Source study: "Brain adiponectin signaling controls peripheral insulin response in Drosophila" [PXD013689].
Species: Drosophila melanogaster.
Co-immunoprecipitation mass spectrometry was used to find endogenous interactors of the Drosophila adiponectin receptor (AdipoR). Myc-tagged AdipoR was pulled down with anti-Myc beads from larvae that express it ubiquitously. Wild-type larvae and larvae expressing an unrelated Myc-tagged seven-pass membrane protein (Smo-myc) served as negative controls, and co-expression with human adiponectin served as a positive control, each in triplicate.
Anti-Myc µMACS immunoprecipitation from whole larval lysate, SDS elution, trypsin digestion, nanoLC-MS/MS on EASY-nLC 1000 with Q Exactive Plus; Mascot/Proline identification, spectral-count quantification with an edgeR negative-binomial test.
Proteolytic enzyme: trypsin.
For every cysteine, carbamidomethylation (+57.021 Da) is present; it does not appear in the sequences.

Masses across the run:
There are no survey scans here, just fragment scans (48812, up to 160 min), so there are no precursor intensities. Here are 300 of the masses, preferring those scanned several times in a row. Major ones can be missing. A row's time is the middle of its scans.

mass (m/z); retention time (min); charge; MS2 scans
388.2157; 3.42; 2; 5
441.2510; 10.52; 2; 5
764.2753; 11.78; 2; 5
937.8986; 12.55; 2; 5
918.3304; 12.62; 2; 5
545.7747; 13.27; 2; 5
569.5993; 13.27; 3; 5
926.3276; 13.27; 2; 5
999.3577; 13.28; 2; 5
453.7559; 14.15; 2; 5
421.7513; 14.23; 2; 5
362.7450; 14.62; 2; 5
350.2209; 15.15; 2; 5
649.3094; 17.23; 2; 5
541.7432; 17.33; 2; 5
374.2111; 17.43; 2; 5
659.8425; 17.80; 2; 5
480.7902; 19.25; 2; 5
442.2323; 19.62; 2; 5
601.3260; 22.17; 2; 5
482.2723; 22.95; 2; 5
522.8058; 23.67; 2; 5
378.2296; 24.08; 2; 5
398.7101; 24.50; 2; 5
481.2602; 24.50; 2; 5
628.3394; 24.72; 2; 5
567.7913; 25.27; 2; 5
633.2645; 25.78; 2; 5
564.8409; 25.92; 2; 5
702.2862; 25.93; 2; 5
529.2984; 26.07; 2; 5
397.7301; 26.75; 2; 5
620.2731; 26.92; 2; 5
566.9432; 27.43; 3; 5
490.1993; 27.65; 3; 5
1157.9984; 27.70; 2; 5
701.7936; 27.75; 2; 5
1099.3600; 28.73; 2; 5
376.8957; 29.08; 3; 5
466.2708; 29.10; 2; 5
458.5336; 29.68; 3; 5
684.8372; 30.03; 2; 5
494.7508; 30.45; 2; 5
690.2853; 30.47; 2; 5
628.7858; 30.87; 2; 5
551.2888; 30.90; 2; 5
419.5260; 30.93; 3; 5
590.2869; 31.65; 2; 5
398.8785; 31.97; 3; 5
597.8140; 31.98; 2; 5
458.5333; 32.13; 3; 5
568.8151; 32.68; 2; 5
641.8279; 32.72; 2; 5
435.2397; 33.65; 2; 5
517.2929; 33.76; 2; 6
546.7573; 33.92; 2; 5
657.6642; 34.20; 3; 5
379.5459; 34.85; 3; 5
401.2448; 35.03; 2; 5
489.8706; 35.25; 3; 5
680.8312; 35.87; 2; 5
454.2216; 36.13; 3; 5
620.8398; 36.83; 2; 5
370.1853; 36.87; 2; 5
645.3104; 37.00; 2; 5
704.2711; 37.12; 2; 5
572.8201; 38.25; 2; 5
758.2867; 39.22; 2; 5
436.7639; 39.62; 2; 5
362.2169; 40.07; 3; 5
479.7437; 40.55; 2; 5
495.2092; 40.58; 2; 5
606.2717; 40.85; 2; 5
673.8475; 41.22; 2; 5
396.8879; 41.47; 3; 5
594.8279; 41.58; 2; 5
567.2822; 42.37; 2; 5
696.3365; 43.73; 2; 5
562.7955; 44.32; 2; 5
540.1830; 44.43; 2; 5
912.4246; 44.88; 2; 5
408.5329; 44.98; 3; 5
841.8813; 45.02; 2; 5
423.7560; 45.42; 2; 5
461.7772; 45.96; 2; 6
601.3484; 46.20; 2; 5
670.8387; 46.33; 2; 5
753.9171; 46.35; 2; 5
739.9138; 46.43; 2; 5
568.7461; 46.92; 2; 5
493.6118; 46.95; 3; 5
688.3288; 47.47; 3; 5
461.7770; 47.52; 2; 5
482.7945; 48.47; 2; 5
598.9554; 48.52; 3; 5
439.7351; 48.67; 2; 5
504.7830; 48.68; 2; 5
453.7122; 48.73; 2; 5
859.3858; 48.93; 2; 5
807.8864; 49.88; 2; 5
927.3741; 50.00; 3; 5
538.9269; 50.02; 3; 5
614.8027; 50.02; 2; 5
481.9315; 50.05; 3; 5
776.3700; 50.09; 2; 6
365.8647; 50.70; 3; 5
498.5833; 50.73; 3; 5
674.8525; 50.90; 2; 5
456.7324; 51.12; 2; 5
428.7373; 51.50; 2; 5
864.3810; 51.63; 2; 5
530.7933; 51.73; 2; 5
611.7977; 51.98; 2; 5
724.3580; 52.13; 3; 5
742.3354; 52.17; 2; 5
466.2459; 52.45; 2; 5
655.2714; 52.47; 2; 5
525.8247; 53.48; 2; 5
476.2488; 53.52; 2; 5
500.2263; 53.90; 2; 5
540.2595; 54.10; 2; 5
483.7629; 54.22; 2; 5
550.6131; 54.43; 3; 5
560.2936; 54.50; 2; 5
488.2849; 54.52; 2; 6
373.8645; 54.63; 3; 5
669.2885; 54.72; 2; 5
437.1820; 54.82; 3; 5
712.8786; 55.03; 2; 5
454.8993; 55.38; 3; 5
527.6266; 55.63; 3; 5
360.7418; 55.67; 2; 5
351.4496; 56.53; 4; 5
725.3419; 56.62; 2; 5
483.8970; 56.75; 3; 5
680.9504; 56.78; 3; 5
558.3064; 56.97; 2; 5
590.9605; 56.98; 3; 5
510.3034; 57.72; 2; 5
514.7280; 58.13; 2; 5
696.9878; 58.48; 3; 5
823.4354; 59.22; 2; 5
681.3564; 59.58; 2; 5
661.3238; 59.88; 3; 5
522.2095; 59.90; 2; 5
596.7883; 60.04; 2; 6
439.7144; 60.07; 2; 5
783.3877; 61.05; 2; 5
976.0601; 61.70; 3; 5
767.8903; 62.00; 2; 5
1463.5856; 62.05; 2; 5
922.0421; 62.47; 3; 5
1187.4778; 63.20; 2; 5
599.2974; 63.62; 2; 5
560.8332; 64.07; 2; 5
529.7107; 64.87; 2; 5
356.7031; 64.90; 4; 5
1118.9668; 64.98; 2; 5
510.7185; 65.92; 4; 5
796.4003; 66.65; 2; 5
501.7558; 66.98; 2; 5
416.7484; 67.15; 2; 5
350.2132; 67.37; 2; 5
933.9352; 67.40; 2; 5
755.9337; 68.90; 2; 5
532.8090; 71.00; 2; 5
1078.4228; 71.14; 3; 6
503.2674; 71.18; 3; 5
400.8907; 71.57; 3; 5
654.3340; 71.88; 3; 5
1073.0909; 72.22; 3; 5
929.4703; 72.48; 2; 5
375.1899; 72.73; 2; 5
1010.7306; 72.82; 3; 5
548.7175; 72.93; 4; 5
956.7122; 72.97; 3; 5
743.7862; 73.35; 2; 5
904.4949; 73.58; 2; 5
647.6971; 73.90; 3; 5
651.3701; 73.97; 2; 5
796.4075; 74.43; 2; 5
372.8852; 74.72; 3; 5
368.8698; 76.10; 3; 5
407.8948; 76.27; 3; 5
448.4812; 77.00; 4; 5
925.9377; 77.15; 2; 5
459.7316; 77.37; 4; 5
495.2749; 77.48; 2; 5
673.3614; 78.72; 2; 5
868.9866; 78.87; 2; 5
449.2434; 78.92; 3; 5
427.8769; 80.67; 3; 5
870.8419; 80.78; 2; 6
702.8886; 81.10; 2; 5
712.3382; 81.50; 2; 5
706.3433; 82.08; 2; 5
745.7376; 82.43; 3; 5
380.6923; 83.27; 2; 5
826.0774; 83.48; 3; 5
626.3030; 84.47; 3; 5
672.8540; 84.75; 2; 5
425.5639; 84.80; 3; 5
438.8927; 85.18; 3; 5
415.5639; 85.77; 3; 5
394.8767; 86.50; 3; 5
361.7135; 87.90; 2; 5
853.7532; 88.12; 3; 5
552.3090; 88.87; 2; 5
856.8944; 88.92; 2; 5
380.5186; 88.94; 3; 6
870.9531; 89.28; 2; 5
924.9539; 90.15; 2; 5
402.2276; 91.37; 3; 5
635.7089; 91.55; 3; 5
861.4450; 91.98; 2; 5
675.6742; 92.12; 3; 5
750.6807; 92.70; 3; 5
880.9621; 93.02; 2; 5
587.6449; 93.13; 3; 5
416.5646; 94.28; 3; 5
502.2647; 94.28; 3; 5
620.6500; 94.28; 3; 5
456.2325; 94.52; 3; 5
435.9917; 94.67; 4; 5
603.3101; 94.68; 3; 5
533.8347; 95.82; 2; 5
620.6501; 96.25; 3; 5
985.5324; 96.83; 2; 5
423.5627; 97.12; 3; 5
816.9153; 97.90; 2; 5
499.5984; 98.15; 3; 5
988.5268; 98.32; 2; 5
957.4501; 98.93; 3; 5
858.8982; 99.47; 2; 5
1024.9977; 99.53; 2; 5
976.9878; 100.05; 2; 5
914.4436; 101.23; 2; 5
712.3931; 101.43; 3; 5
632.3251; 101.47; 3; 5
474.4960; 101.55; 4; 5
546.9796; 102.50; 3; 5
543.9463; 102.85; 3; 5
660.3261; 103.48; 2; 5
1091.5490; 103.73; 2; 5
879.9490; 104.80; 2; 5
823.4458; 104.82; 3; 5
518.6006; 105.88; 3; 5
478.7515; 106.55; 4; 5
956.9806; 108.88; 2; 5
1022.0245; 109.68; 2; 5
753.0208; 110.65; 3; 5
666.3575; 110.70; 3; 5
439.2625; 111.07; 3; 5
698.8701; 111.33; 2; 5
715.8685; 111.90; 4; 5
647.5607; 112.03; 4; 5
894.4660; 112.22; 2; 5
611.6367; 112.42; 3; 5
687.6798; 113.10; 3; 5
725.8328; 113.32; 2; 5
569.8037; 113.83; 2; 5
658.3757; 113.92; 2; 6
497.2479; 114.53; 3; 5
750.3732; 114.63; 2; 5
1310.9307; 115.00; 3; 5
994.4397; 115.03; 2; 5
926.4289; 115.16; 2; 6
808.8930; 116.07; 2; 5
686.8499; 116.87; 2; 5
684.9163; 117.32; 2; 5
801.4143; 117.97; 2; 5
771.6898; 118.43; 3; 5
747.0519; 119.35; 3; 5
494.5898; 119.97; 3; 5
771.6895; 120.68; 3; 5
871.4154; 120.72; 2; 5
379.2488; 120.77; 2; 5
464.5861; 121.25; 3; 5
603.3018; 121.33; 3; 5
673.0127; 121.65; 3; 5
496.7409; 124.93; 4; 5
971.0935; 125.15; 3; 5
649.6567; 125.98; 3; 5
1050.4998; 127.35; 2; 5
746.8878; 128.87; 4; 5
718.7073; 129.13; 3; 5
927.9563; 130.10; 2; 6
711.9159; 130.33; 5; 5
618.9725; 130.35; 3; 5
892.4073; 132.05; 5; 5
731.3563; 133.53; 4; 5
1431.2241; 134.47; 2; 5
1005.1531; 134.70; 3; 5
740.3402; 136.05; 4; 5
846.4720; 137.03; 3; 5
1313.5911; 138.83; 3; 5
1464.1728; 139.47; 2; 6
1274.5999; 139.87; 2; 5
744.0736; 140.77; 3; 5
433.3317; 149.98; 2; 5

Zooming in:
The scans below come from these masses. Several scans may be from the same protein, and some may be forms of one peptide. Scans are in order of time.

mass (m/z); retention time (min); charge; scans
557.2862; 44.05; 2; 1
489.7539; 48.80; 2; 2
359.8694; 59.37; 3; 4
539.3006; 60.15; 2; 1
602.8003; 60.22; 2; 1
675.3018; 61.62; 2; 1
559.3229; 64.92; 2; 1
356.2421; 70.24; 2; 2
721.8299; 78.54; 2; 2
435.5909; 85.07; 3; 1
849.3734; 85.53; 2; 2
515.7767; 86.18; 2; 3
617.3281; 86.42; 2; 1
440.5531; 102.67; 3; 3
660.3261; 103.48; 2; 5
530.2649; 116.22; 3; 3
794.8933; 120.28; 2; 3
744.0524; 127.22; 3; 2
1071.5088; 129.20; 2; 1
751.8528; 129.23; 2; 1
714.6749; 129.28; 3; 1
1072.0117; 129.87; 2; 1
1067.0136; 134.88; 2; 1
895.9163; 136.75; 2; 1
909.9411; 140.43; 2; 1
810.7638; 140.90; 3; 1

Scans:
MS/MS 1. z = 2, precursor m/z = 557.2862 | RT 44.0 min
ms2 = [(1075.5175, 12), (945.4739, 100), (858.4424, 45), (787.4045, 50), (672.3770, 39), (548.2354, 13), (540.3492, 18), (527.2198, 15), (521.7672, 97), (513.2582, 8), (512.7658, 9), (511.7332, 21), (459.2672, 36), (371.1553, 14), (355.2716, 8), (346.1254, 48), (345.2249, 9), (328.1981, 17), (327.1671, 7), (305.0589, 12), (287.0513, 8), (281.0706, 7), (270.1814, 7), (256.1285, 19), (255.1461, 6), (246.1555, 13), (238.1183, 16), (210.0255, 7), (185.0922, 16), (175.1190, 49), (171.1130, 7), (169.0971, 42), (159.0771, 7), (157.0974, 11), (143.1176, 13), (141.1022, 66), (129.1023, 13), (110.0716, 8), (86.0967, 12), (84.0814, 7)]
Peak labels: {"945.4739": "y9", "521.7672": "y10²⁺", "141.1022": "a2", "787.4045": "y7", "175.1190": "y1", "858.4424": "y8", "169.0971": "b2", "672.3770": "y6", "459.2672": "y4", "256.1285": "b3", "328.1981": "y3-NH3", "238.1183": "b3-H2O", "185.0922": "internal PS", "371.1553": "internal PSAD", "143.1176": "internal VA-CO", "246.1555": "y2", "157.0974": "internal PS-CO", "512.7658": "y10-H2O²⁺", "345.2249": "y3", "513.2582": "y10-NH3²⁺", "171.1130": "internal VA", "159.0771": "internal SA", "327.1671": "b4"}
Putative IDs:
* APSADNVNVAR - 99%

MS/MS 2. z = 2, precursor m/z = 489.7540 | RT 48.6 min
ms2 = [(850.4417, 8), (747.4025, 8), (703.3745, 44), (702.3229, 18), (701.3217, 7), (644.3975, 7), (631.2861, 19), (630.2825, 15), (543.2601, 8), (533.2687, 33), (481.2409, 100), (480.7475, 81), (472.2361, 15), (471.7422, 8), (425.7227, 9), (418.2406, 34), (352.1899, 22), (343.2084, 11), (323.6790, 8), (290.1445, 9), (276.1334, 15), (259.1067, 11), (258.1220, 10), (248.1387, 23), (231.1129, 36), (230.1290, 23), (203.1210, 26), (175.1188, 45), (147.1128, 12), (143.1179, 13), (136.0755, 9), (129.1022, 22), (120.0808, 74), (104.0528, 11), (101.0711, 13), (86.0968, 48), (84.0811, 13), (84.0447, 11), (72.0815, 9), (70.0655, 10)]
Peak labels: {"481.2409": "prec-NH3²⁺", "480.7475": "prec-H2O²⁺", "120.0808": "Imm-F", "86.0968": "Imm-L/I", "175.1188": "y1", "703.3745": "y6", "418.2406": "y3", "533.2687": "y4", "248.1387": "a2", "352.1899": "y6²⁺", "472.2361": "internal LDKD", "276.1334": "b2", "84.0811": "Imm-K-NH3", "101.0711": "a1", "84.0447": "Imm-Q-NH3", "259.1067": "b2-NH3", "258.1220": "b2-H2O", "425.7227": "y7²⁺", "290.1445": "y2", "543.2601": "b5-H2O", "323.6790": "y5²⁺", "850.4417": "y7"}
Putative IDs:
* QFGLDKDR - 99%

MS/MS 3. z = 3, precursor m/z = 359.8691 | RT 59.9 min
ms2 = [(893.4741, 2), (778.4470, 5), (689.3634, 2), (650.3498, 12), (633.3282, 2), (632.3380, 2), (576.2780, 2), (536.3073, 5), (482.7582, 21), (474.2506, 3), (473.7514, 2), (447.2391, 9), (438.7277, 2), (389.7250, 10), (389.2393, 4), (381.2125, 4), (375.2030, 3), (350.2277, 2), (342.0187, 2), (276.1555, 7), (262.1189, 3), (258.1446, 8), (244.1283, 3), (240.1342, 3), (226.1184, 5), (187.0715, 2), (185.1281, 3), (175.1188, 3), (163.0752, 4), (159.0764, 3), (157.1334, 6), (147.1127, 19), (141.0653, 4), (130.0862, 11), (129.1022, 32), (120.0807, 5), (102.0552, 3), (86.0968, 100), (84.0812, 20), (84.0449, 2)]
Peak labels: {"86.0968": "Imm-L/I", "129.1022": "y1-H2O", "482.7582": "y8²⁺", "84.0812": "Imm-K-NH3", "147.1127": "y1", "650.3498": "y5", "130.0862": "y1-NH3", "389.7250": "y6²⁺", "447.2391": "y7²⁺", "258.1446": "y2-H2O", "276.1555": "y2", "157.1334": "a2", "536.3073": "y4", "778.4470": "y6", "120.0807": "Imm-F", "381.2125": "y6-NH3²⁺", "389.2393": "y3", "159.0764": "internal AD-CO", "244.1283": "internal DK", "185.1281": "b2", "262.1189": "internal NF", "102.0552": "Imm-E", "474.2506": "y8-H2O²⁺ 13C", "375.2030": "internal NFL", "187.0715": "internal AD", "473.7514": "y8-H2O²⁺", "633.3282": "y5-NH3", "893.4741": "y7", "84.0449": "Imm-E-H2O", "689.3634": "b6", "632.3380": "y5-H2O", "438.7277": "y7-NH3²⁺"}
Putative IDs:
* IADKNFLEK - 99%

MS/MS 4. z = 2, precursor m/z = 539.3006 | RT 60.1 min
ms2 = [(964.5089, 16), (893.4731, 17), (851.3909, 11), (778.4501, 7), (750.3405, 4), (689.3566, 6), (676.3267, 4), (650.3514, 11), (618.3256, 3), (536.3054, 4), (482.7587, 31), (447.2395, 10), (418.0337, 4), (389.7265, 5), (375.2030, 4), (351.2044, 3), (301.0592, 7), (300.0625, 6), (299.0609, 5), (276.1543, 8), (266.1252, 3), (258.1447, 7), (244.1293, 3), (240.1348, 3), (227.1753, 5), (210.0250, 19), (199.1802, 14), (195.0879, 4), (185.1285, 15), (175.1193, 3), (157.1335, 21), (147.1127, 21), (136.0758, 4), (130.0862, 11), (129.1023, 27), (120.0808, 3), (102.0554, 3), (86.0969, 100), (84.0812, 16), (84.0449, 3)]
Same neutral mass as scan 3, at another charge and at about the same time. Recurring here: scan 3's y2, y4, y5, y6, y6²⁺, y7, y7²⁺ and y8²⁺.
Peak labels: {"86.0969": "Imm-L/I", "482.7587": "y8²⁺", "129.1023": "y1-H2O", "157.1335": "a2", "147.1127": "y1", "893.4731": "y7", "964.5089": "y8", "84.0812": "Imm-K-NH3", "185.1285": "b2", "130.0862": "y1-NH3", "650.3514": "y5", "447.2395": "y7²⁺", "276.1543": "y2", "258.1447": "y2-H2O", "778.4501": "y6", "689.3566": "b6", "389.7265": "y6²⁺", "536.3054": "y4", "375.2030": "internal NFL", "102.0554": "Imm-E", "84.0449": "Imm-E-H2O", "244.1293": "internal DK", "120.0808": "Imm-F"}
Putative IDs:
* IADKNFLEK - 99%

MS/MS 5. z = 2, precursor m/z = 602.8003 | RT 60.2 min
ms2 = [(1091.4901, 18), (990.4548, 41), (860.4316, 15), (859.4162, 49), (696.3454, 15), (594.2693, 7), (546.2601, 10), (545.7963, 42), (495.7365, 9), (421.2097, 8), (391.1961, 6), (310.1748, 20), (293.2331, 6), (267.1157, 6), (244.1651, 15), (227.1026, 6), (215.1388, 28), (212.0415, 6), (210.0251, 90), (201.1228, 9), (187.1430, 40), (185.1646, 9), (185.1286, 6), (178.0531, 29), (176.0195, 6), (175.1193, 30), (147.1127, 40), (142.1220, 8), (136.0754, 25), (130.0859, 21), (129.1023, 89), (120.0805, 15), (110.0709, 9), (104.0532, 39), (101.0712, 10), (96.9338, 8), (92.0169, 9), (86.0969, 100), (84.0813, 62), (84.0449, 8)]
Peak labels: {"86.0969": "Imm-L/I", "129.1023": "y1-H2O", "84.0813": "Imm-K-NH3", "859.4162": "y6", "990.4548": "y7", "147.1127": "y1", "187.1430": "a2", "104.0532": "Imm-M", "215.1388": "b2", "136.0754": "Imm-Y", "130.0859": "y1-NH3", "310.1748": "y2", "1091.4901": "y8", "696.3454": "y5", "546.2601": "y8²⁺", "495.7365": "y7²⁺", "421.2097": "y3-H2O", "84.0449": "Imm-E-H2O"}
Putative IDs:
* LTMYEKEYK - 99%

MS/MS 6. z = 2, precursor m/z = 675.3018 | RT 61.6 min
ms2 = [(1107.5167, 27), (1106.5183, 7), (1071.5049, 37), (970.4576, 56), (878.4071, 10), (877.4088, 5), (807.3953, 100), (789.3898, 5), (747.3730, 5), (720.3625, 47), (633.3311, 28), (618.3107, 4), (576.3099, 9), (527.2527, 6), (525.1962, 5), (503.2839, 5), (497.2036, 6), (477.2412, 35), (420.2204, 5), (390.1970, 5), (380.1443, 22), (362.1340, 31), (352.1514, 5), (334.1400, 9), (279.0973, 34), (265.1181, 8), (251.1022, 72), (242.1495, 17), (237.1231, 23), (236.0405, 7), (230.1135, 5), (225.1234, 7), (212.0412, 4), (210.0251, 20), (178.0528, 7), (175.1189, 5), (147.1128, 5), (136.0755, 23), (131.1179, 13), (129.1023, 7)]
Peak labels: {"807.3953": "y9", "251.1022": "a2", "970.4576": "y10", "720.3625": "y8", "1071.5049": "y11", "477.2412": "y5", "279.0973": "b2", "362.1340": "b3-H2O", "633.3311": "y7", "237.1231": "internal YT-CO", "136.0755": "Imm-Y", "380.1443": "b3", "576.3099": "y6", "265.1181": "internal YT", "527.2527": "y11-H2O²⁺", "789.3898": "y9-H2O", "352.1514": "a3", "175.1189": "y1", "420.2204": "y4", "525.1962": "b4-H2O"}
Putative IDs:
* DYTYSSGVGSGTR - 99%

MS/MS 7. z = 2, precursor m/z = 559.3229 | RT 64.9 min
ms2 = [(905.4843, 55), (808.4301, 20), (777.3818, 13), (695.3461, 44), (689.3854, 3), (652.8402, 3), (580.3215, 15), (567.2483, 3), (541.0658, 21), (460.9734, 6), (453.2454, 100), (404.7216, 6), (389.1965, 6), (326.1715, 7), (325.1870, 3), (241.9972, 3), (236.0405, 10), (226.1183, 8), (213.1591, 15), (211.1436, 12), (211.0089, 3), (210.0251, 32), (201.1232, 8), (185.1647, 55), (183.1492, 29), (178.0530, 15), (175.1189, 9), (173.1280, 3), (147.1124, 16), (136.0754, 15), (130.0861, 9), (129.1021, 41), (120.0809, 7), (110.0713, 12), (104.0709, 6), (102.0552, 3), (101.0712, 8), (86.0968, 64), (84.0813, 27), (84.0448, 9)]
Peak labels: {"453.2454": "y7²⁺", "86.0968": "Imm-L/I", "905.4843": "y7", "185.1647": "a2", "695.3461": "y5", "129.1021": "y1-H2O", "183.1492": "internal IP-CO", "84.0813": "Imm-K-NH3", "808.4301": "y6", "147.1124": "y1", "136.0754": "Imm-Y", "580.3215": "y4", "213.1591": "b2", "211.1436": "internal IP", "130.0861": "y1-NH3", "326.1715": "internal PLD", "404.7216": "y6²⁺"}
Putative IDs:
* VIPLDYNRK - 99%

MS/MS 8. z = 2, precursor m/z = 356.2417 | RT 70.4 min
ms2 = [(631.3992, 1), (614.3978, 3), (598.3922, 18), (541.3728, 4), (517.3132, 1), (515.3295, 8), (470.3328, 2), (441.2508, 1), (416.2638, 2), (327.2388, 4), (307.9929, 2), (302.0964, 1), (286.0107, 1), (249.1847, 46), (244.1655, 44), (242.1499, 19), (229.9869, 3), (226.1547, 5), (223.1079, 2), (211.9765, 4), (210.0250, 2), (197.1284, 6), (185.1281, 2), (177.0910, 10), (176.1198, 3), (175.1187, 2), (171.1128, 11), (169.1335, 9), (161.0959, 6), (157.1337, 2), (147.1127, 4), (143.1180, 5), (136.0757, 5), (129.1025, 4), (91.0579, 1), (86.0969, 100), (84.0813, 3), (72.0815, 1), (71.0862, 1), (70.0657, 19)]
Peak labels: {"86.0969": "Imm-L/I", "244.1655": "y2", "70.0657": "Imm-P", "242.1499": "b3", "598.3922": "y6", "171.1128": "b2", "226.1547": "y2-H2O", "143.1180": "a2", "129.1025": "y1-H2O", "541.3728": "y5", "147.1127": "y1", "84.0813": "Imm-K-NH3", "470.3328": "y4", "157.1337": "internal AL-CO", "185.1281": "internal AL"}
Putative IDs:
* LGALLPK - 99%

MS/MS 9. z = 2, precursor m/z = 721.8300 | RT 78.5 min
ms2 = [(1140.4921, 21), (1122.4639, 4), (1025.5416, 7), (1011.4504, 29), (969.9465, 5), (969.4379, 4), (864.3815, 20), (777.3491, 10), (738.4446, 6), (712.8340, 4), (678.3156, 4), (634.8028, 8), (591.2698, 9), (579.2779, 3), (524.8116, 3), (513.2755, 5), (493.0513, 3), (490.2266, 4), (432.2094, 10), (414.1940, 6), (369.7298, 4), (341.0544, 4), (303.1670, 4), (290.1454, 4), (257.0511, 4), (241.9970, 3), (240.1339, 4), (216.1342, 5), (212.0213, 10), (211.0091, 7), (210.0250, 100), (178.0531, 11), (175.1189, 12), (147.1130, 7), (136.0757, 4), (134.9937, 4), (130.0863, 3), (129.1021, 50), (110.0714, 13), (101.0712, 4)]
Peak labels: {"1011.4504": "y8", "1140.4921": "y9", "864.3815": "y7", "175.1189": "y1", "432.2094": "b4", "777.3491": "y6", "591.2698": "y5", "634.8028": "y10²⁺", "414.1940": "b4-H2O", "303.1670": "b3", "290.1454": "y2", "678.3156": "y11²⁺", "490.2266": "y4", "712.8340": "prec-H2O²⁺", "579.2779": "b5"}
Putative IDs:
* SSKEFSWTAEDR - 99%

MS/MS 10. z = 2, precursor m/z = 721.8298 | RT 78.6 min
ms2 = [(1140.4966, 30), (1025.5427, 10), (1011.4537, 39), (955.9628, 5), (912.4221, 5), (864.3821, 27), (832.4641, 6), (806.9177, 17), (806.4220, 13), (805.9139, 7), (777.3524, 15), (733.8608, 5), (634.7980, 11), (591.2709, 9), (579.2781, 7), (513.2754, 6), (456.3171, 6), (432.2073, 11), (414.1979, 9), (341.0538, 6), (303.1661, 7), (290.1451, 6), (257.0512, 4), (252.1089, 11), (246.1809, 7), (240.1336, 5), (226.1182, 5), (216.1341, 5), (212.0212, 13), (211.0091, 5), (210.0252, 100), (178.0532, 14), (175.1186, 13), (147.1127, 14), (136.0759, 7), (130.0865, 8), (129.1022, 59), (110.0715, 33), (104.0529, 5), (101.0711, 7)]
The same precursor as scan 9 and at about the same time. Recurring here: that scan's y1, y2, y5, y6, y7, y8, y9 and y10²⁺.
Peak labels: {"1011.4537": "y8", "1140.4966": "y9", "864.3821": "y7", "777.3524": "y6", "175.1186": "y1", "432.2073": "b4", "634.7980": "y10²⁺", "591.2709": "y5", "414.1979": "b4-H2O", "579.2781": "b5", "303.1661": "b3", "290.1451": "y2"}
Putative IDs:
* SSKEFSWTAEDR - 99%

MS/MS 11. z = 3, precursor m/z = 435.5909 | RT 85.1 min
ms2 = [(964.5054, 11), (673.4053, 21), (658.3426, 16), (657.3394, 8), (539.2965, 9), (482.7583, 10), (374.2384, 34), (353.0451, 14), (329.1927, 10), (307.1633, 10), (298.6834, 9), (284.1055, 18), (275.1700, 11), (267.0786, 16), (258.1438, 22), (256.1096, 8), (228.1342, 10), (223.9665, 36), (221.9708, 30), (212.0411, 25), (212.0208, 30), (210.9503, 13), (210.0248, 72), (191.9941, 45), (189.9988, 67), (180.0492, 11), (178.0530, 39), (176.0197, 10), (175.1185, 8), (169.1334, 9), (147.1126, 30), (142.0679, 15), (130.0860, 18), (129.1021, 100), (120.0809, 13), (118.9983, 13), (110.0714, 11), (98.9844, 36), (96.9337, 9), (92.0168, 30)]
Against scan 4, this peptide measures about 227.16 Da heavier. Recurring here: that scan's y1, y8 and y8²⁺.
Peak labels: {"129.1021": "y1-H2O", "147.1126": "y1", "258.1438": "y2-H2O", "130.0860": "y1-NH3", "120.0809": "Imm-F", "964.5054": "y8", "482.7583": "y8²⁺", "539.2965": "y9²⁺"}
Putative IDs:
* VKIADKNFLEK - 90%

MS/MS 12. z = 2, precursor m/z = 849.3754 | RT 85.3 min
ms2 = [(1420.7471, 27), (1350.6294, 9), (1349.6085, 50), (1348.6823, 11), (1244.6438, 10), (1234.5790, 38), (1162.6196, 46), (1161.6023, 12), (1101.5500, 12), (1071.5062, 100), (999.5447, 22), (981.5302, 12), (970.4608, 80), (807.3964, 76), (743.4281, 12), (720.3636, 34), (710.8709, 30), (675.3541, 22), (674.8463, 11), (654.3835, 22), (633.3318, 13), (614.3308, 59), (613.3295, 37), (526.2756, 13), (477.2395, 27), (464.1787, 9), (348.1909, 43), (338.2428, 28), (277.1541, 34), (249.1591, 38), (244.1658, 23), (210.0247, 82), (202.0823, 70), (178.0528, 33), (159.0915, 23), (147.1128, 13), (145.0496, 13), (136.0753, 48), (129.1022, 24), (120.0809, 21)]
Compared with scan 6, this peptide measures about 348.15 Da heavier. Recurring here: that scan's y5, y7, y8, y9, y10 and y11.
Peak labels: {"1071.5062": "y11", "970.4608": "y10", "807.3964": "y9", "202.0823": "b2", "1349.6085": "y13", "136.0753": "Imm-Y", "1234.5790": "y12", "720.3636": "y8", "477.2395": "y5", "120.0809": "Imm-F", "633.3318": "y7", "464.1787": "b4"}
Putative IDs:
* SNFDYTYSSGVGSGTR - 99%

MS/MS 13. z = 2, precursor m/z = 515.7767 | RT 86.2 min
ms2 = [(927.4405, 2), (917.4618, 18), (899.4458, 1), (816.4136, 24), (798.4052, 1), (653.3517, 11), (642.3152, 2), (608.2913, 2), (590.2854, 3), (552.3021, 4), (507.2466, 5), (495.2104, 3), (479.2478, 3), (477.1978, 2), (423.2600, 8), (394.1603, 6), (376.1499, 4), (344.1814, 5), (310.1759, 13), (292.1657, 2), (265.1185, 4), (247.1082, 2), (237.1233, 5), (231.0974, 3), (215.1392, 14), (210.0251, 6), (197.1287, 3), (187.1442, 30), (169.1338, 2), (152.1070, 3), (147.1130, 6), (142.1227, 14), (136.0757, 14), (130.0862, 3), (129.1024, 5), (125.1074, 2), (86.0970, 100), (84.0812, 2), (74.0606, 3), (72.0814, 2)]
Peak labels: {"86.0970": "Imm-L/I", "187.1442": "a2", "816.4136": "y6", "917.4618": "y7", "136.0757": "Imm-Y", "215.1392": "b2", "310.1759": "y2", "653.3517": "y5", "423.2600": "y3", "394.1603": "internal YTE", "147.1130": "y1", "237.1233": "internal TY-CO", "507.2466": "internal YTEL", "344.1814": "internal TEL", "129.1024": "y1-H2O", "552.3021": "y4", "265.1185": "internal TY", "376.1499": "internal YTE-H2O", "197.1287": "b2-H2O", "495.2104": "internal TYTE", "231.0974": "internal TE", "74.0606": "Imm-T", "590.2854": "b5-H2O", "479.2478": "b4", "130.0862": "y1-NH3", "84.0812": "Imm-K-NH3", "247.1082": "internal TY-H2O", "608.2913": "b5", "292.1657": "y2-H2O", "798.4052": "y6-H2O", "899.4458": "y7-H2O"}
Putative IDs:
* ITYTELYK - 99%

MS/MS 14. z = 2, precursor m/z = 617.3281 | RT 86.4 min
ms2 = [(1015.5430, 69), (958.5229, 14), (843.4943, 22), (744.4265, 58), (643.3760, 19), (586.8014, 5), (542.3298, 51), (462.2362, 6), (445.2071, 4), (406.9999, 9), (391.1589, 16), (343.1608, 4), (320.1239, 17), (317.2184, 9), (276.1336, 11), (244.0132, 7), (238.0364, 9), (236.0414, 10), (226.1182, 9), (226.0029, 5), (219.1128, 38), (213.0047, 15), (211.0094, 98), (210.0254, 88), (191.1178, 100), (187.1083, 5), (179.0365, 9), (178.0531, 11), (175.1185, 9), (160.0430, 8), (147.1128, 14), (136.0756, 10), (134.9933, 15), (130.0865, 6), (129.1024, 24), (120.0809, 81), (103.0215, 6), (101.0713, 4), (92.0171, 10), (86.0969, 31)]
Peak labels: {"191.1178": "a2", "120.0809": "Imm-F", "1015.5430": "y10", "744.4265": "y7", "542.3298": "y5", "219.1128": "b2", "86.0969": "Imm-L/I", "129.1024": "y1-H2O", "843.4943": "y8", "643.3760": "y6", "320.1239": "internal FGD", "391.1589": "b4", "958.5229": "y9", "147.1128": "y1", "276.1336": "b3", "317.2184": "y3", "226.1182": "internal PQ", "130.0865": "y1-NH3", "101.0713": "Imm-Q"}
Putative IDs:
* AFGDVTTPQGLK - 99%

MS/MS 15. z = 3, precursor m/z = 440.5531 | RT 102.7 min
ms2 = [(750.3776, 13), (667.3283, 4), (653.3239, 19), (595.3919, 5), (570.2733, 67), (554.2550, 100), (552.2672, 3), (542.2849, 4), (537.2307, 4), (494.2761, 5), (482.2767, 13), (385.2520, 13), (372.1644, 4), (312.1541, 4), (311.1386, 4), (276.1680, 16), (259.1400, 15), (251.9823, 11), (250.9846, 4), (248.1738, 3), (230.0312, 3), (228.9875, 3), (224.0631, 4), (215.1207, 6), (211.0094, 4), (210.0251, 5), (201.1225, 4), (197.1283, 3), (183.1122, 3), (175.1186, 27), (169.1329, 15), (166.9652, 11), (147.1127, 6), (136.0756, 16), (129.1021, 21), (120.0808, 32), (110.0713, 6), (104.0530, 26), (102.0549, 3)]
Peak labels: {"554.2550": "y4", "570.2733": "b4", "120.0808": "Imm-F", "175.1186": "y1", "104.0530": "Imm-M", "653.3239": "y5", "276.1680": "b2", "136.0756": "Imm-Y", "169.1329": "internal PV-CO", "750.3776": "y6", "667.3283": "b5", "312.1541": "internal PVD", "537.2307": "y4-NH3", "311.1386": "internal FY", "552.2672": "b4-H2O", "248.1738": "a2", "197.1283": "internal PV"}
Putative IDs:
* KFYMPVDYTR - 99%

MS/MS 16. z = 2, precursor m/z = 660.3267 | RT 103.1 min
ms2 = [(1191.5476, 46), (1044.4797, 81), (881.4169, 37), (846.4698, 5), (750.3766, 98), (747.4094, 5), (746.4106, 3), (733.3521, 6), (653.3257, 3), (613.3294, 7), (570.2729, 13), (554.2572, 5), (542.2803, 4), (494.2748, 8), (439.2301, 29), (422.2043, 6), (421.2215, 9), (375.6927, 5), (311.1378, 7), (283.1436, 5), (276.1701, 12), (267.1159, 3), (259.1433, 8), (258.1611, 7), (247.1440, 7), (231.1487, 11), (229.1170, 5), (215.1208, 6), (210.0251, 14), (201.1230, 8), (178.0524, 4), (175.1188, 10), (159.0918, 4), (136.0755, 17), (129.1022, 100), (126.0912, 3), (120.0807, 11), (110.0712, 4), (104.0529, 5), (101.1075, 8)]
Same neutral mass as scan 15, at another charge and at about the same time. The peaks in common include that scan's b2, b4, y1, y4, y5 and y6.
Peak labels: {"750.3766": "y6", "1044.4797": "b8", "1191.5476": "y9", "881.4169": "b7", "439.2301": "b3", "136.0755": "Imm-Y", "570.2729": "b4", "276.1701": "b2", "120.0807": "Imm-F", "175.1188": "y1", "421.2215": "b3-H2O", "101.1075": "a1", "259.1433": "b2-NH3", "258.1611": "b2-H2O", "311.1378": "internal FY", "733.3521": "y6-NH3", "422.2043": "b3-NH3", "283.1436": "internal FY-CO", "104.0529": "Imm-M", "554.2572": "y4", "375.6927": "y6²⁺", "542.2803": "a4", "653.3257": "y5"}
Putative IDs:
* KFYMPVDYTR - 99%

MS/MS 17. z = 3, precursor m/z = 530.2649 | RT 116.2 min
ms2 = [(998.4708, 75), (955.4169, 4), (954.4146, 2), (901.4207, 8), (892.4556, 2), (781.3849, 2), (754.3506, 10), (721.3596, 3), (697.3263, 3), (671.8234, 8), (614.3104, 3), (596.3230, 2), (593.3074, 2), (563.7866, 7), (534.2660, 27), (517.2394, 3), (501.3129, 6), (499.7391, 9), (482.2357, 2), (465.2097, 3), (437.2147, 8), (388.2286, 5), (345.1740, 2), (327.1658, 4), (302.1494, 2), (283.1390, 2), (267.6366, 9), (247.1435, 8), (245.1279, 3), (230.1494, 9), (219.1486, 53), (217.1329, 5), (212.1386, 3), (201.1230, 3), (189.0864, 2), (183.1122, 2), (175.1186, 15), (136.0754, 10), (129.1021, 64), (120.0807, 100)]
Peak labels: {"120.0807": "Imm-F", "998.4708": "y8", "219.1486": "a2", "534.2660": "y4", "175.1186": "y1", "754.3506": "y6", "136.0754": "Imm-Y", "499.7391": "y8²⁺", "230.1494": "internal TK", "267.6366": "y4²⁺", "437.2147": "y3", "901.4207": "y7", "671.8234": "y11²⁺", "247.1435": "b2", "563.7866": "y9²⁺", "217.1329": "internal PF-CO", "327.1658": "internal DTK-H2O", "614.3104": "y10²⁺", "245.1279": "internal PF", "721.3596": "y12²⁺", "212.1386": "internal TK-H2O", "697.3263": "y5", "517.2394": "y4-NH3", "465.2097": "internal PFGY", "302.1494": "internal PFG", "892.4556": "b8", "345.1740": "internal DTK"}
Putative IDs:
* FVDTKPFGYPFDR - 99%

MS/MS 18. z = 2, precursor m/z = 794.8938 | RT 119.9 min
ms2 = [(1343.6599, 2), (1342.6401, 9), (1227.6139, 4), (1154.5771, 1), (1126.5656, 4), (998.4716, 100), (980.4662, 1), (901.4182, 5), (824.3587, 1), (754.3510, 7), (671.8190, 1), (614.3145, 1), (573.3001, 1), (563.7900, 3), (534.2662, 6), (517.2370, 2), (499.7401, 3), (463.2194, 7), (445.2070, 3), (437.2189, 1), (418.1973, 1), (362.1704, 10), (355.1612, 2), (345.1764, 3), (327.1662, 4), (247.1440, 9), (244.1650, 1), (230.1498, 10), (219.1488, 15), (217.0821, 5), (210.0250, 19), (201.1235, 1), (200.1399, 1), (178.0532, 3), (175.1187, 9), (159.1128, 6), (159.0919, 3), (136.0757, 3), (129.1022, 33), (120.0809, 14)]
Same neutral mass as scan 17, at another charge, but 4 min later. Recurring here: scan 17's y4, y6, y7, y8, y8²⁺, y9²⁺, y10²⁺ and y11²⁺.
Peak labels: {"998.4716": "y8", "219.1488": "a2", "120.0809": "Imm-F", "230.1498": "internal TK", "362.1704": "b3", "175.1187": "y1", "247.1440": "b2", "1342.6401": "y11", "463.2194": "b4", "754.3510": "y6", "534.2662": "y4", "217.0821": "internal DT", "901.4182": "y7", "327.1662": "internal DTK-H2O", "1126.5656": "y9", "1227.6139": "y10", "563.7900": "y9²⁺", "345.1764": "internal DTK", "136.0757": "Imm-Y", "499.7401": "y8²⁺", "445.2070": "b4-H2O", "517.2370": "y4-NH3", "980.4662": "y8-H2O", "671.8190": "y11²⁺", "614.3145": "y10²⁺", "573.3001": "b5-H2O"}
Putative IDs:
* FVDTKPFGYPFDR - 99%

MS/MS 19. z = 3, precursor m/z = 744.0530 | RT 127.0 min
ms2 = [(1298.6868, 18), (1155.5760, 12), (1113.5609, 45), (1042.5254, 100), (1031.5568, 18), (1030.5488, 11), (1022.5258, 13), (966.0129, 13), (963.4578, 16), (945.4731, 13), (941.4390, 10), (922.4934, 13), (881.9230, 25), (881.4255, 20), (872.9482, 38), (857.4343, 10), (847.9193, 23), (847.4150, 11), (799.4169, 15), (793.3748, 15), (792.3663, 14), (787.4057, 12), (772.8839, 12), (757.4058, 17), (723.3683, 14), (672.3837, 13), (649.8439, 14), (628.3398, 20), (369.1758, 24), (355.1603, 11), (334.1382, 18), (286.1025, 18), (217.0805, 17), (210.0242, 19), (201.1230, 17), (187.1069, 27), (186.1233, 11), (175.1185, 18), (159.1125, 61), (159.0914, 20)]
Relative to scan 1, the neutral mass is about 1116.58 Da heavier. Shared peaks include scan 1's y1, y6, y7 and y9.
Peak labels: {"1042.5254": "y10", "159.1125": "internal SV-CO", "1113.5609": "y11", "872.9482": "y17²⁺", "187.1069": "internal SV", "369.1758": "b4-H2O", "1298.6868": "y13", "334.1382": "internal FDA", "175.1185": "y1", "201.1230": "internal LS", "799.4169": "y16²⁺", "649.8439": "y13²⁺", "945.4731": "y9", "922.4934": "y18²⁺", "672.3837": "y6", "787.4057": "y7", "186.1233": "internal GK"}
Putative IDs:
* ADLSVFDALGKAPSADNVNVAR - 99%

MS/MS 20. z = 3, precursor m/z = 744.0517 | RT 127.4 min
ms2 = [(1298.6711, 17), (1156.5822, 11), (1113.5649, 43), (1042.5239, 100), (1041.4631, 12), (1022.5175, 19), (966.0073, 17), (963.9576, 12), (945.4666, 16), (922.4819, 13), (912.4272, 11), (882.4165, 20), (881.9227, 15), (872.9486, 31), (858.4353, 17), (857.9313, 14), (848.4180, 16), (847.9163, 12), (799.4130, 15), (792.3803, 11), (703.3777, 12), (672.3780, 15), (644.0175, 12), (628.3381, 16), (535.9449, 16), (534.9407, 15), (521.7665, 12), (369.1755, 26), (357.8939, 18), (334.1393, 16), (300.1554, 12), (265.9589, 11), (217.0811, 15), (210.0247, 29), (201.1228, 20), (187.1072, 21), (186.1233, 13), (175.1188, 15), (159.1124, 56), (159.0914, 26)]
Same precursor as scan 19 and at about the same time. Shared peaks include that scan's y6, y9, y10, y11, y13, y16²⁺, y17²⁺ and y18²⁺.
Peak labels: {"1042.5239": "y10", "159.1124": "internal SV-CO", "1113.5649": "y11", "872.9486": "y17²⁺", "369.1755": "b4-H2O", "187.1072": "internal SV", "201.1228": "internal LS", "1298.6711": "y13", "966.0073": "y19²⁺", "858.4353": "y8", "334.1393": "internal FDA", "945.4666": "y9", "799.4130": "y16²⁺", "672.3780": "y6", "175.1188": "y1", "922.4819": "y18²⁺", "186.1233": "internal GK", "521.7665": "y10²⁺", "300.1554": "b3"}
Putative IDs:
* ADLSVFDALGKAPSADNVNVAR - 99%

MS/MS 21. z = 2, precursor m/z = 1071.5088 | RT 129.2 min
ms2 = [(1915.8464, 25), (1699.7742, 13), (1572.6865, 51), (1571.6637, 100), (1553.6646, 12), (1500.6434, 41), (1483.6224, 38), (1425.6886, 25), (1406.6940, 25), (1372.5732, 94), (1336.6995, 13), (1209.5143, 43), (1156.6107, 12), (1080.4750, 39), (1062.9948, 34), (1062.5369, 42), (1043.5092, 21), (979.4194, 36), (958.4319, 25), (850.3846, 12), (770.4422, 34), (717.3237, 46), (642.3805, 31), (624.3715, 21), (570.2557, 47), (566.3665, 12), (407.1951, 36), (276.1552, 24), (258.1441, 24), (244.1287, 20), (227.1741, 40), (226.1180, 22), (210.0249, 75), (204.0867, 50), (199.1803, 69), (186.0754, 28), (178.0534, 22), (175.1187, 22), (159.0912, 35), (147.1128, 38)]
Peak labels: {"1571.6637": "y12", "1372.5732": "y10", "199.1803": "a2", "570.2557": "y4", "717.3237": "y5", "1209.5143": "y9", "1062.5369": "b9", "1500.6434": "y11", "227.1741": "b2", "1080.4750": "y8", "1483.6224": "y11-NH3", "147.1128": "y1", "407.1951": "y3", "979.4194": "y7", "770.4422": "b7", "1062.9948": "prec-NH3²⁺", "642.3805": "b6", "1915.8464": "y15", "1425.6886": "b12", "958.4319": "y15²⁺", "276.1552": "y2", "258.1441": "y2-H2O", "624.3715": "b6-H2O", "244.1287": "internal DK", "1699.7742": "y13", "850.3846": "y13²⁺", "1553.6646": "y12-H2O"}
Putative IDs:
* LITDKAQYETFDFYMEK - 99%

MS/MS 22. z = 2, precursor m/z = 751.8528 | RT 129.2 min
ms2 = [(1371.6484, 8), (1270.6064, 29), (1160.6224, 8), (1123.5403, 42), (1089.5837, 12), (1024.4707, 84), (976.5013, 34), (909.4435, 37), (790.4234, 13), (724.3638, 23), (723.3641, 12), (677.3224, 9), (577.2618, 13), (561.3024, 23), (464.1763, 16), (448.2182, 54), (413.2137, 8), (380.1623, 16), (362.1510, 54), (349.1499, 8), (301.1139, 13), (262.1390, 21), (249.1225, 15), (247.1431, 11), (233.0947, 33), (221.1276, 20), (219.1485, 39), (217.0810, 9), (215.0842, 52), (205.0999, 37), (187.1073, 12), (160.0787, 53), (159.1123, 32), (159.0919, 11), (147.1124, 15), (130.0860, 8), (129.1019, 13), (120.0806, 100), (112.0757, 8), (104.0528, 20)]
Peak labels: {"120.0806": "Imm-F", "1024.4707": "y8", "362.1510": "b3-H2O", "448.2182": "y3", "215.0842": "b2-H2O", "1123.5403": "y9", "219.1485": "internal FV-CO", "205.0999": "a2", "909.4435": "y7", "233.0947": "b2", "1270.6064": "y10", "561.3024": "y4", "724.3638": "y5", "262.1390": "y2", "221.1276": "internal TF-CO", "104.0528": "Imm-M", "464.1763": "internal DGQY", "380.1623": "b3", "147.1124": "y1", "249.1225": "internal TF", "301.1139": "internal DGQ", "129.1019": "y1-H2O", "247.1431": "internal FV", "159.0919": "Imm-W", "677.3224": "y11-H2O²⁺", "349.1499": "internal GQY", "1371.6484": "y11", "130.0860": "y1-NH3"}
Putative IDs:
* MTFVDGQYIWDK - 99%
Apparently also in the isolation window: VNQAIWLLCTGAR, 2+, precursor 751.40. Ions: b4 413.2137, y7 790.4234, y8 976.5013, y9 1089.5837, y10 1160.6224

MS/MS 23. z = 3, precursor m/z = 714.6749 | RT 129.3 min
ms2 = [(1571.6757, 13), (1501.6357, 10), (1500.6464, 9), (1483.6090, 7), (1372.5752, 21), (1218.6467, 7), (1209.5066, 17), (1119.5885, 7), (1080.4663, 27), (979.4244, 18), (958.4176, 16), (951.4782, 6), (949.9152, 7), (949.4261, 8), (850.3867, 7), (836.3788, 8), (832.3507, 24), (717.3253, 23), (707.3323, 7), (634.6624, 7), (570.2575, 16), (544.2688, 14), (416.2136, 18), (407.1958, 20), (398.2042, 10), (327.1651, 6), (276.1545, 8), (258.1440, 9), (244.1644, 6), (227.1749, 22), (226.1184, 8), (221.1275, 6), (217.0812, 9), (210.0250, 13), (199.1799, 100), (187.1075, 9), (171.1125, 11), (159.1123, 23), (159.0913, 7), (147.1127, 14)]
Same neutral mass as scan 21, at another charge and at about the same time. Recurring here: scan 21's y7, y8, y9, y10, y11, y12, y13²⁺ and y15²⁺.
Peak labels: {"199.1799": "a2", "1080.4663": "y8", "832.3507": "y6", "717.3253": "y5", "227.1749": "b2", "1372.5752": "y10", "407.1958": "y3", "416.2136": "internal TDKA", "979.4244": "y7", "1209.5066": "y9", "958.4176": "y15²⁺", "570.2575": "y4", "147.1127": "y1", "1571.6757": "y12", "258.1440": "y2-H2O", "1500.6464": "y11", "217.0812": "internal TD", "276.1545": "y2", "949.4261": "y15-H2O²⁺", "1483.6090": "y11-NH3", "850.3867": "y13²⁺", "949.9152": "y15-NH3²⁺"}
Putative IDs:
* LITDKAQYETFDFYMEK - 99%

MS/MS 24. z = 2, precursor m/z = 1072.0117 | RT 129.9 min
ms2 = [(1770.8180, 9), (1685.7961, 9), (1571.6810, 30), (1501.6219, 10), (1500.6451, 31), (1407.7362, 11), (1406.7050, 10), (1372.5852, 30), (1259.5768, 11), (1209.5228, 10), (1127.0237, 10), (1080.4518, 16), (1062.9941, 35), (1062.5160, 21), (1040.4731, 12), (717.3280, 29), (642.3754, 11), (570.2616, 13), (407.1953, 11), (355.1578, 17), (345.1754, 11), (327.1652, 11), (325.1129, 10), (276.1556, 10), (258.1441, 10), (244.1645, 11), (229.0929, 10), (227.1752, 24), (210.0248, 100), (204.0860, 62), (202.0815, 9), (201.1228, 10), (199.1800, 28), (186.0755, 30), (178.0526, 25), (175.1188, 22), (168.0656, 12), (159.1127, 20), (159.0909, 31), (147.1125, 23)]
Peak labels: {"1062.9941": "prec-NH3²⁺", "1500.6451": "y11", "1571.6810": "y12", "1372.5852": "y10", "717.3280": "y5", "199.1800": "a2", "227.1752": "b2", "147.1125": "y1", "1062.5160": "prec-H2O²⁺", "1080.4518": "y8", "570.2616": "y4", "345.1754": "internal TDK", "642.3754": "b6", "407.1953": "y3", "327.1652": "internal TDK-H2O", "258.1441": "y2-H2O", "276.1556": "y2", "1209.5228": "y9"}
Putative IDs:
* LITDKAQYETFDFYMEK picked at isotope +1 - 99%

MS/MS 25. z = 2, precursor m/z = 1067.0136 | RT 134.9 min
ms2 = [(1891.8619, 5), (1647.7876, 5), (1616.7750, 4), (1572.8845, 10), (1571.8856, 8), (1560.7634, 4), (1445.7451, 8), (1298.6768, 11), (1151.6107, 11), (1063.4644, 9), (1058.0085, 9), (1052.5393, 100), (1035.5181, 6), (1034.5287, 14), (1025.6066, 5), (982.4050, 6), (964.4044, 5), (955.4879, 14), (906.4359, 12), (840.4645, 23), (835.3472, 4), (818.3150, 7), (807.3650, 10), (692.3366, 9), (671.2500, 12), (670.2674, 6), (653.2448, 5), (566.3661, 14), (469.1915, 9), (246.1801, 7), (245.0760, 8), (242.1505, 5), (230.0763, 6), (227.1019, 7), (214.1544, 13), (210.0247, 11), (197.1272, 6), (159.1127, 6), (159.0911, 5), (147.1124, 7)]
Peak labels: {"1052.5393": "y9", "840.4645": "y7", "955.4879": "y8", "1034.5287": "y9-H2O", "214.1544": "a2", "671.2500": "b6-NH3", "1151.6107": "y10", "1298.6768": "y11", "692.3366": "internal PN[Deamidated]GFFK", "1058.0085": "prec-H2O²⁺", "469.1915": "b4-NH3", "1063.4644": "b9-H2O", "1445.7451": "y12", "245.0760": "internal DE", "818.3150": "b7-NH3", "246.1801": "y2", "147.1124": "y1", "197.1272": "internal VP", "670.2674": "b6-H2O", "982.4050": "b8", "1035.5181": "y9-NH3", "964.4044": "b8-H2O", "1647.7876": "y14", "1891.8619": "y16", "242.1505": "b2", "835.3472": "b7", "1560.7634": "y13"}
Putative IDs:
* QIDESDFFVPN[Deamidated]GFFKDVK - 98%

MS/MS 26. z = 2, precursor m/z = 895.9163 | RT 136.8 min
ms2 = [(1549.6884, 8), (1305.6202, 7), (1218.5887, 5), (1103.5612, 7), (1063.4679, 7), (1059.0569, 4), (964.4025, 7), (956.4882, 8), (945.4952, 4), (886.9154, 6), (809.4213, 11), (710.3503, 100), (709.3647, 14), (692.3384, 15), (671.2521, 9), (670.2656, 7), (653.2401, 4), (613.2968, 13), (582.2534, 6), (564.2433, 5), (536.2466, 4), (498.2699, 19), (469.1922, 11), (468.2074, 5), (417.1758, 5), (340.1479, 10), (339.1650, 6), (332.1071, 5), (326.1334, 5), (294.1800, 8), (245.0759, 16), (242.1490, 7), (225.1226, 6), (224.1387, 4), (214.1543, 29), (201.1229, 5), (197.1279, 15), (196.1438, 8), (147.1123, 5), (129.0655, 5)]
Relative to scan 25, the neutral mass is about 342.19 Da lighter. Recurring here: that scan's b2 and y1. Shifted by that mass: that scan's y7 to 498.2699 (y4 here), y8 to 613.2968 (y5 here), y9 to 710.3503 (y6 here), y10 to 809.4213 (y7 here), y11 to 956.4882 (y8 here).
Peak labels: {"710.3503": "y6", "214.1543": "a2", "498.2699": "y4", "245.0759": "internal DE", "197.1279": "internal VP", "613.2968": "y5", "469.1922": "b4-NH3", "809.4213": "y7", "340.1479": "b3-NH3", "671.2521": "b6-NH3", "1549.6884": "y13", "294.1800": "y2", "956.4882": "y8", "1103.5612": "y9", "670.2656": "b6-H2O", "1063.4679": "b9-H2O", "964.4025": "b8-H2O", "1305.6202": "y11", "242.1490": "b2", "339.1650": "b3-H2O", "886.9154": "prec-H2O²⁺", "225.1226": "b2-NH3", "332.1071": "internal DES", "564.2433": "internal PN[Deamidated]GFF", "1218.5887": "y10", "468.2074": "b4-H2O", "147.1123": "y1", "417.1758": "internal PN[Deamidated]GF", "224.1387": "b2-H2O"}
Putative IDs:
* QIDESDFFVPN[Deamidated]GFFK - 99%

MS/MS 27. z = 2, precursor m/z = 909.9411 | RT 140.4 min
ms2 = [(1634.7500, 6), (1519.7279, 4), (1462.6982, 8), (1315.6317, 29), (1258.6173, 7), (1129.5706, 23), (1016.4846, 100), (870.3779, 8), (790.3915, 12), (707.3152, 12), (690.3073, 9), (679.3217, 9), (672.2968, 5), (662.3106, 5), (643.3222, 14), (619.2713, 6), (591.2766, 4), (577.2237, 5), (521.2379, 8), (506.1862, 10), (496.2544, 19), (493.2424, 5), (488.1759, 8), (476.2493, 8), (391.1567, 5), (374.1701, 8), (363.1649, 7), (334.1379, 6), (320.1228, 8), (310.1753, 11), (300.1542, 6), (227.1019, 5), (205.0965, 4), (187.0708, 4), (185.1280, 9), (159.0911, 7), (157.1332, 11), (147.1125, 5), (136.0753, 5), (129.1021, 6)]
Peak labels: {"1016.4846": "y7", "1315.6317": "y10", "1129.5706": "y8", "496.2544": "y3", "643.3222": "y4", "707.3152": "internal PEFFW", "790.3915": "y5", "157.1332": "a2", "310.1753": "y2", "185.1280": "b2", "690.3073": "b7", "374.1701": "internal PEF", "870.3779": "internal PEFFWY", "521.2379": "internal PEFF", "320.1228": "internal N[Deamidated]GF", "1462.6982": "y11", "1258.6173": "y9", "159.0911": "Imm-W", "1634.7500": "y13", "334.1379": "internal FGE", "129.1021": "y1-H2O", "300.1542": "b3", "662.3106": "a7", "672.2968": "b7-H2O", "147.1125": "y1", "136.0753": "Imm-Y", "227.1019": "internal PE", "187.0708": "internal AN[Deamidated]", "1519.7279": "y12", "205.0965": "internal GF"}
Putative IDs:
* LAN[Deamidated]GFGEIPEFFWYK - 99%

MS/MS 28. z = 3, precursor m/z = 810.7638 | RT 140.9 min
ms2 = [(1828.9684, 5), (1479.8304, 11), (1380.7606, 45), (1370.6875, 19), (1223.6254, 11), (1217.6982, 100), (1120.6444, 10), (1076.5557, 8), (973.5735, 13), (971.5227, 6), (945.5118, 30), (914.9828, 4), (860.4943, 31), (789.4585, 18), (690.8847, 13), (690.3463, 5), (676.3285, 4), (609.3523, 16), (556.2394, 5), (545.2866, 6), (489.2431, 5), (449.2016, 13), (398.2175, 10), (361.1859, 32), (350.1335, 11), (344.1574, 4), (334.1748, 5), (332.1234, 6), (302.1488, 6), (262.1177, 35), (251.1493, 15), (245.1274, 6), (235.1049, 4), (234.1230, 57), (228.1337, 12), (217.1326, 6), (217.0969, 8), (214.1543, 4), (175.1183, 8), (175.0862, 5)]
Peak labels: {"1217.6982": "y11", "234.1230": "a2", "1380.7606": "y12", "262.1177": "b2", "361.1859": "b3", "860.4943": "y8", "789.4585": "y7", "609.3523": "y11²⁺", "973.5735": "y9", "690.8847": "y12²⁺", "449.2016": "internal DSFV", "228.1337": "internal VQ", "350.1335": "internal DSF", "1479.8304": "y13", "1120.6444": "y10", "175.1183": "y1", "217.0969": "internal SF-H2O", "971.5227": "y17²⁺", "245.1274": "internal PF", "332.1234": "internal DSF-H2O", "217.1326": "internal PF-CO", "489.2431": "b4", "1828.9684": "y16", "334.1748": "internal SFV", "344.1574": "b3-NH3", "914.9828": "y16²⁺", "235.1049": "internal SF"}
Putative IDs:
* NFVQIDSFVYPFIAGTNTIKR - 99%

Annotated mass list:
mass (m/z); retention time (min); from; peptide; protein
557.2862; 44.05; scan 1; APSADNVNVAR; eEF1beta
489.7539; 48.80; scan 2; QFGLDKDR; Lsp1gamma
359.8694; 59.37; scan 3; IADKNFLEK; Lsp1gamma
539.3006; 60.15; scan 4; IADKNFLEK; Lsp1gamma
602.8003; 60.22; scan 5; LTMYEKEYK; Lsp1gamma
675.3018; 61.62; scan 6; DYTYSSGVGSGTR; Lsp1gamma
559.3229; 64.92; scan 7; VIPLDYNRK; Lsp1gamma
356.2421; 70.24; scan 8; LGALLPK; Lsp1gamma
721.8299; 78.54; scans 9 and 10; SSKEFSWTAEDR; Lsp1gamma
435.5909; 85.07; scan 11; VKIADKNFLEK; Lsp1gamma
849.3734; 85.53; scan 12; SNFDYTYSSGVGSGTR; Lsp1gamma
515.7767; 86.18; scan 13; ITYTELYK; Lsp1gamma
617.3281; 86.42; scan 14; AFGDVTTPQGLK; eEF1beta
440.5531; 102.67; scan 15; KFYMPVDYTR; Lsp1gamma (or a close relative)
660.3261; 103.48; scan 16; KFYMPVDYTR; Lsp1gamma (or a close relative)
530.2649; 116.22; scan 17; FVDTKPFGYPFDR; Lsp1gamma
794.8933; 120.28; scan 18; FVDTKPFGYPFDR; Lsp1gamma
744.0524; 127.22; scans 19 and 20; ADLSVFDALGKAPSADNVNVAR; eEF1beta
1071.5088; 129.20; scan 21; LITDKAQYETFDFYMEK; Lsp1gamma
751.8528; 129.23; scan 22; MTFVDGQYIWDK; Lsp1gamma
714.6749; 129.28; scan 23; LITDKAQYETFDFYMEK; Lsp1gamma
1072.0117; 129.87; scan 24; LITDKAQYETFDFYMEK picked at isotope +1; Lsp1gamma
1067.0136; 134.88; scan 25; QIDESDFFVPN[Deamidated]GFFKDVK; Lsp1gamma
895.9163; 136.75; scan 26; QIDESDFFVPN[Deamidated]GFFK; Lsp1gamma
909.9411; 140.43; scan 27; LAN[Deamidated]GFGEIPEFFWYK; Lsp1gamma
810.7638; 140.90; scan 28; NFVQIDSFVYPFIAGTNTIKR; Lsp1gamma

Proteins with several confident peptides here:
- Scans 1, 14, 19 and 20: 3 peptides of Probable elongation factor 1-beta (eEF1beta, O96827). These scans cover residues 2-13 and 33-54 of its 222 residues.
- Scans 2, 3, 4, 5, 6, 7, 8, 9, 10, 11, 12, 13, 15, 16, 17, 18, 21, 22, 23, 24, 25, 26, 27 and 28: 18 peptides of Larval serum protein 1 gamma chain (Lsp1gamma, P11997). These scans cover residues 24-34, 61-77, 84-90, 187-195, 261-270, 309-316, 337-351, 539-550, 594-643 and 699-745 of its 772 residues. 1 of the peptides could also come from a close relative.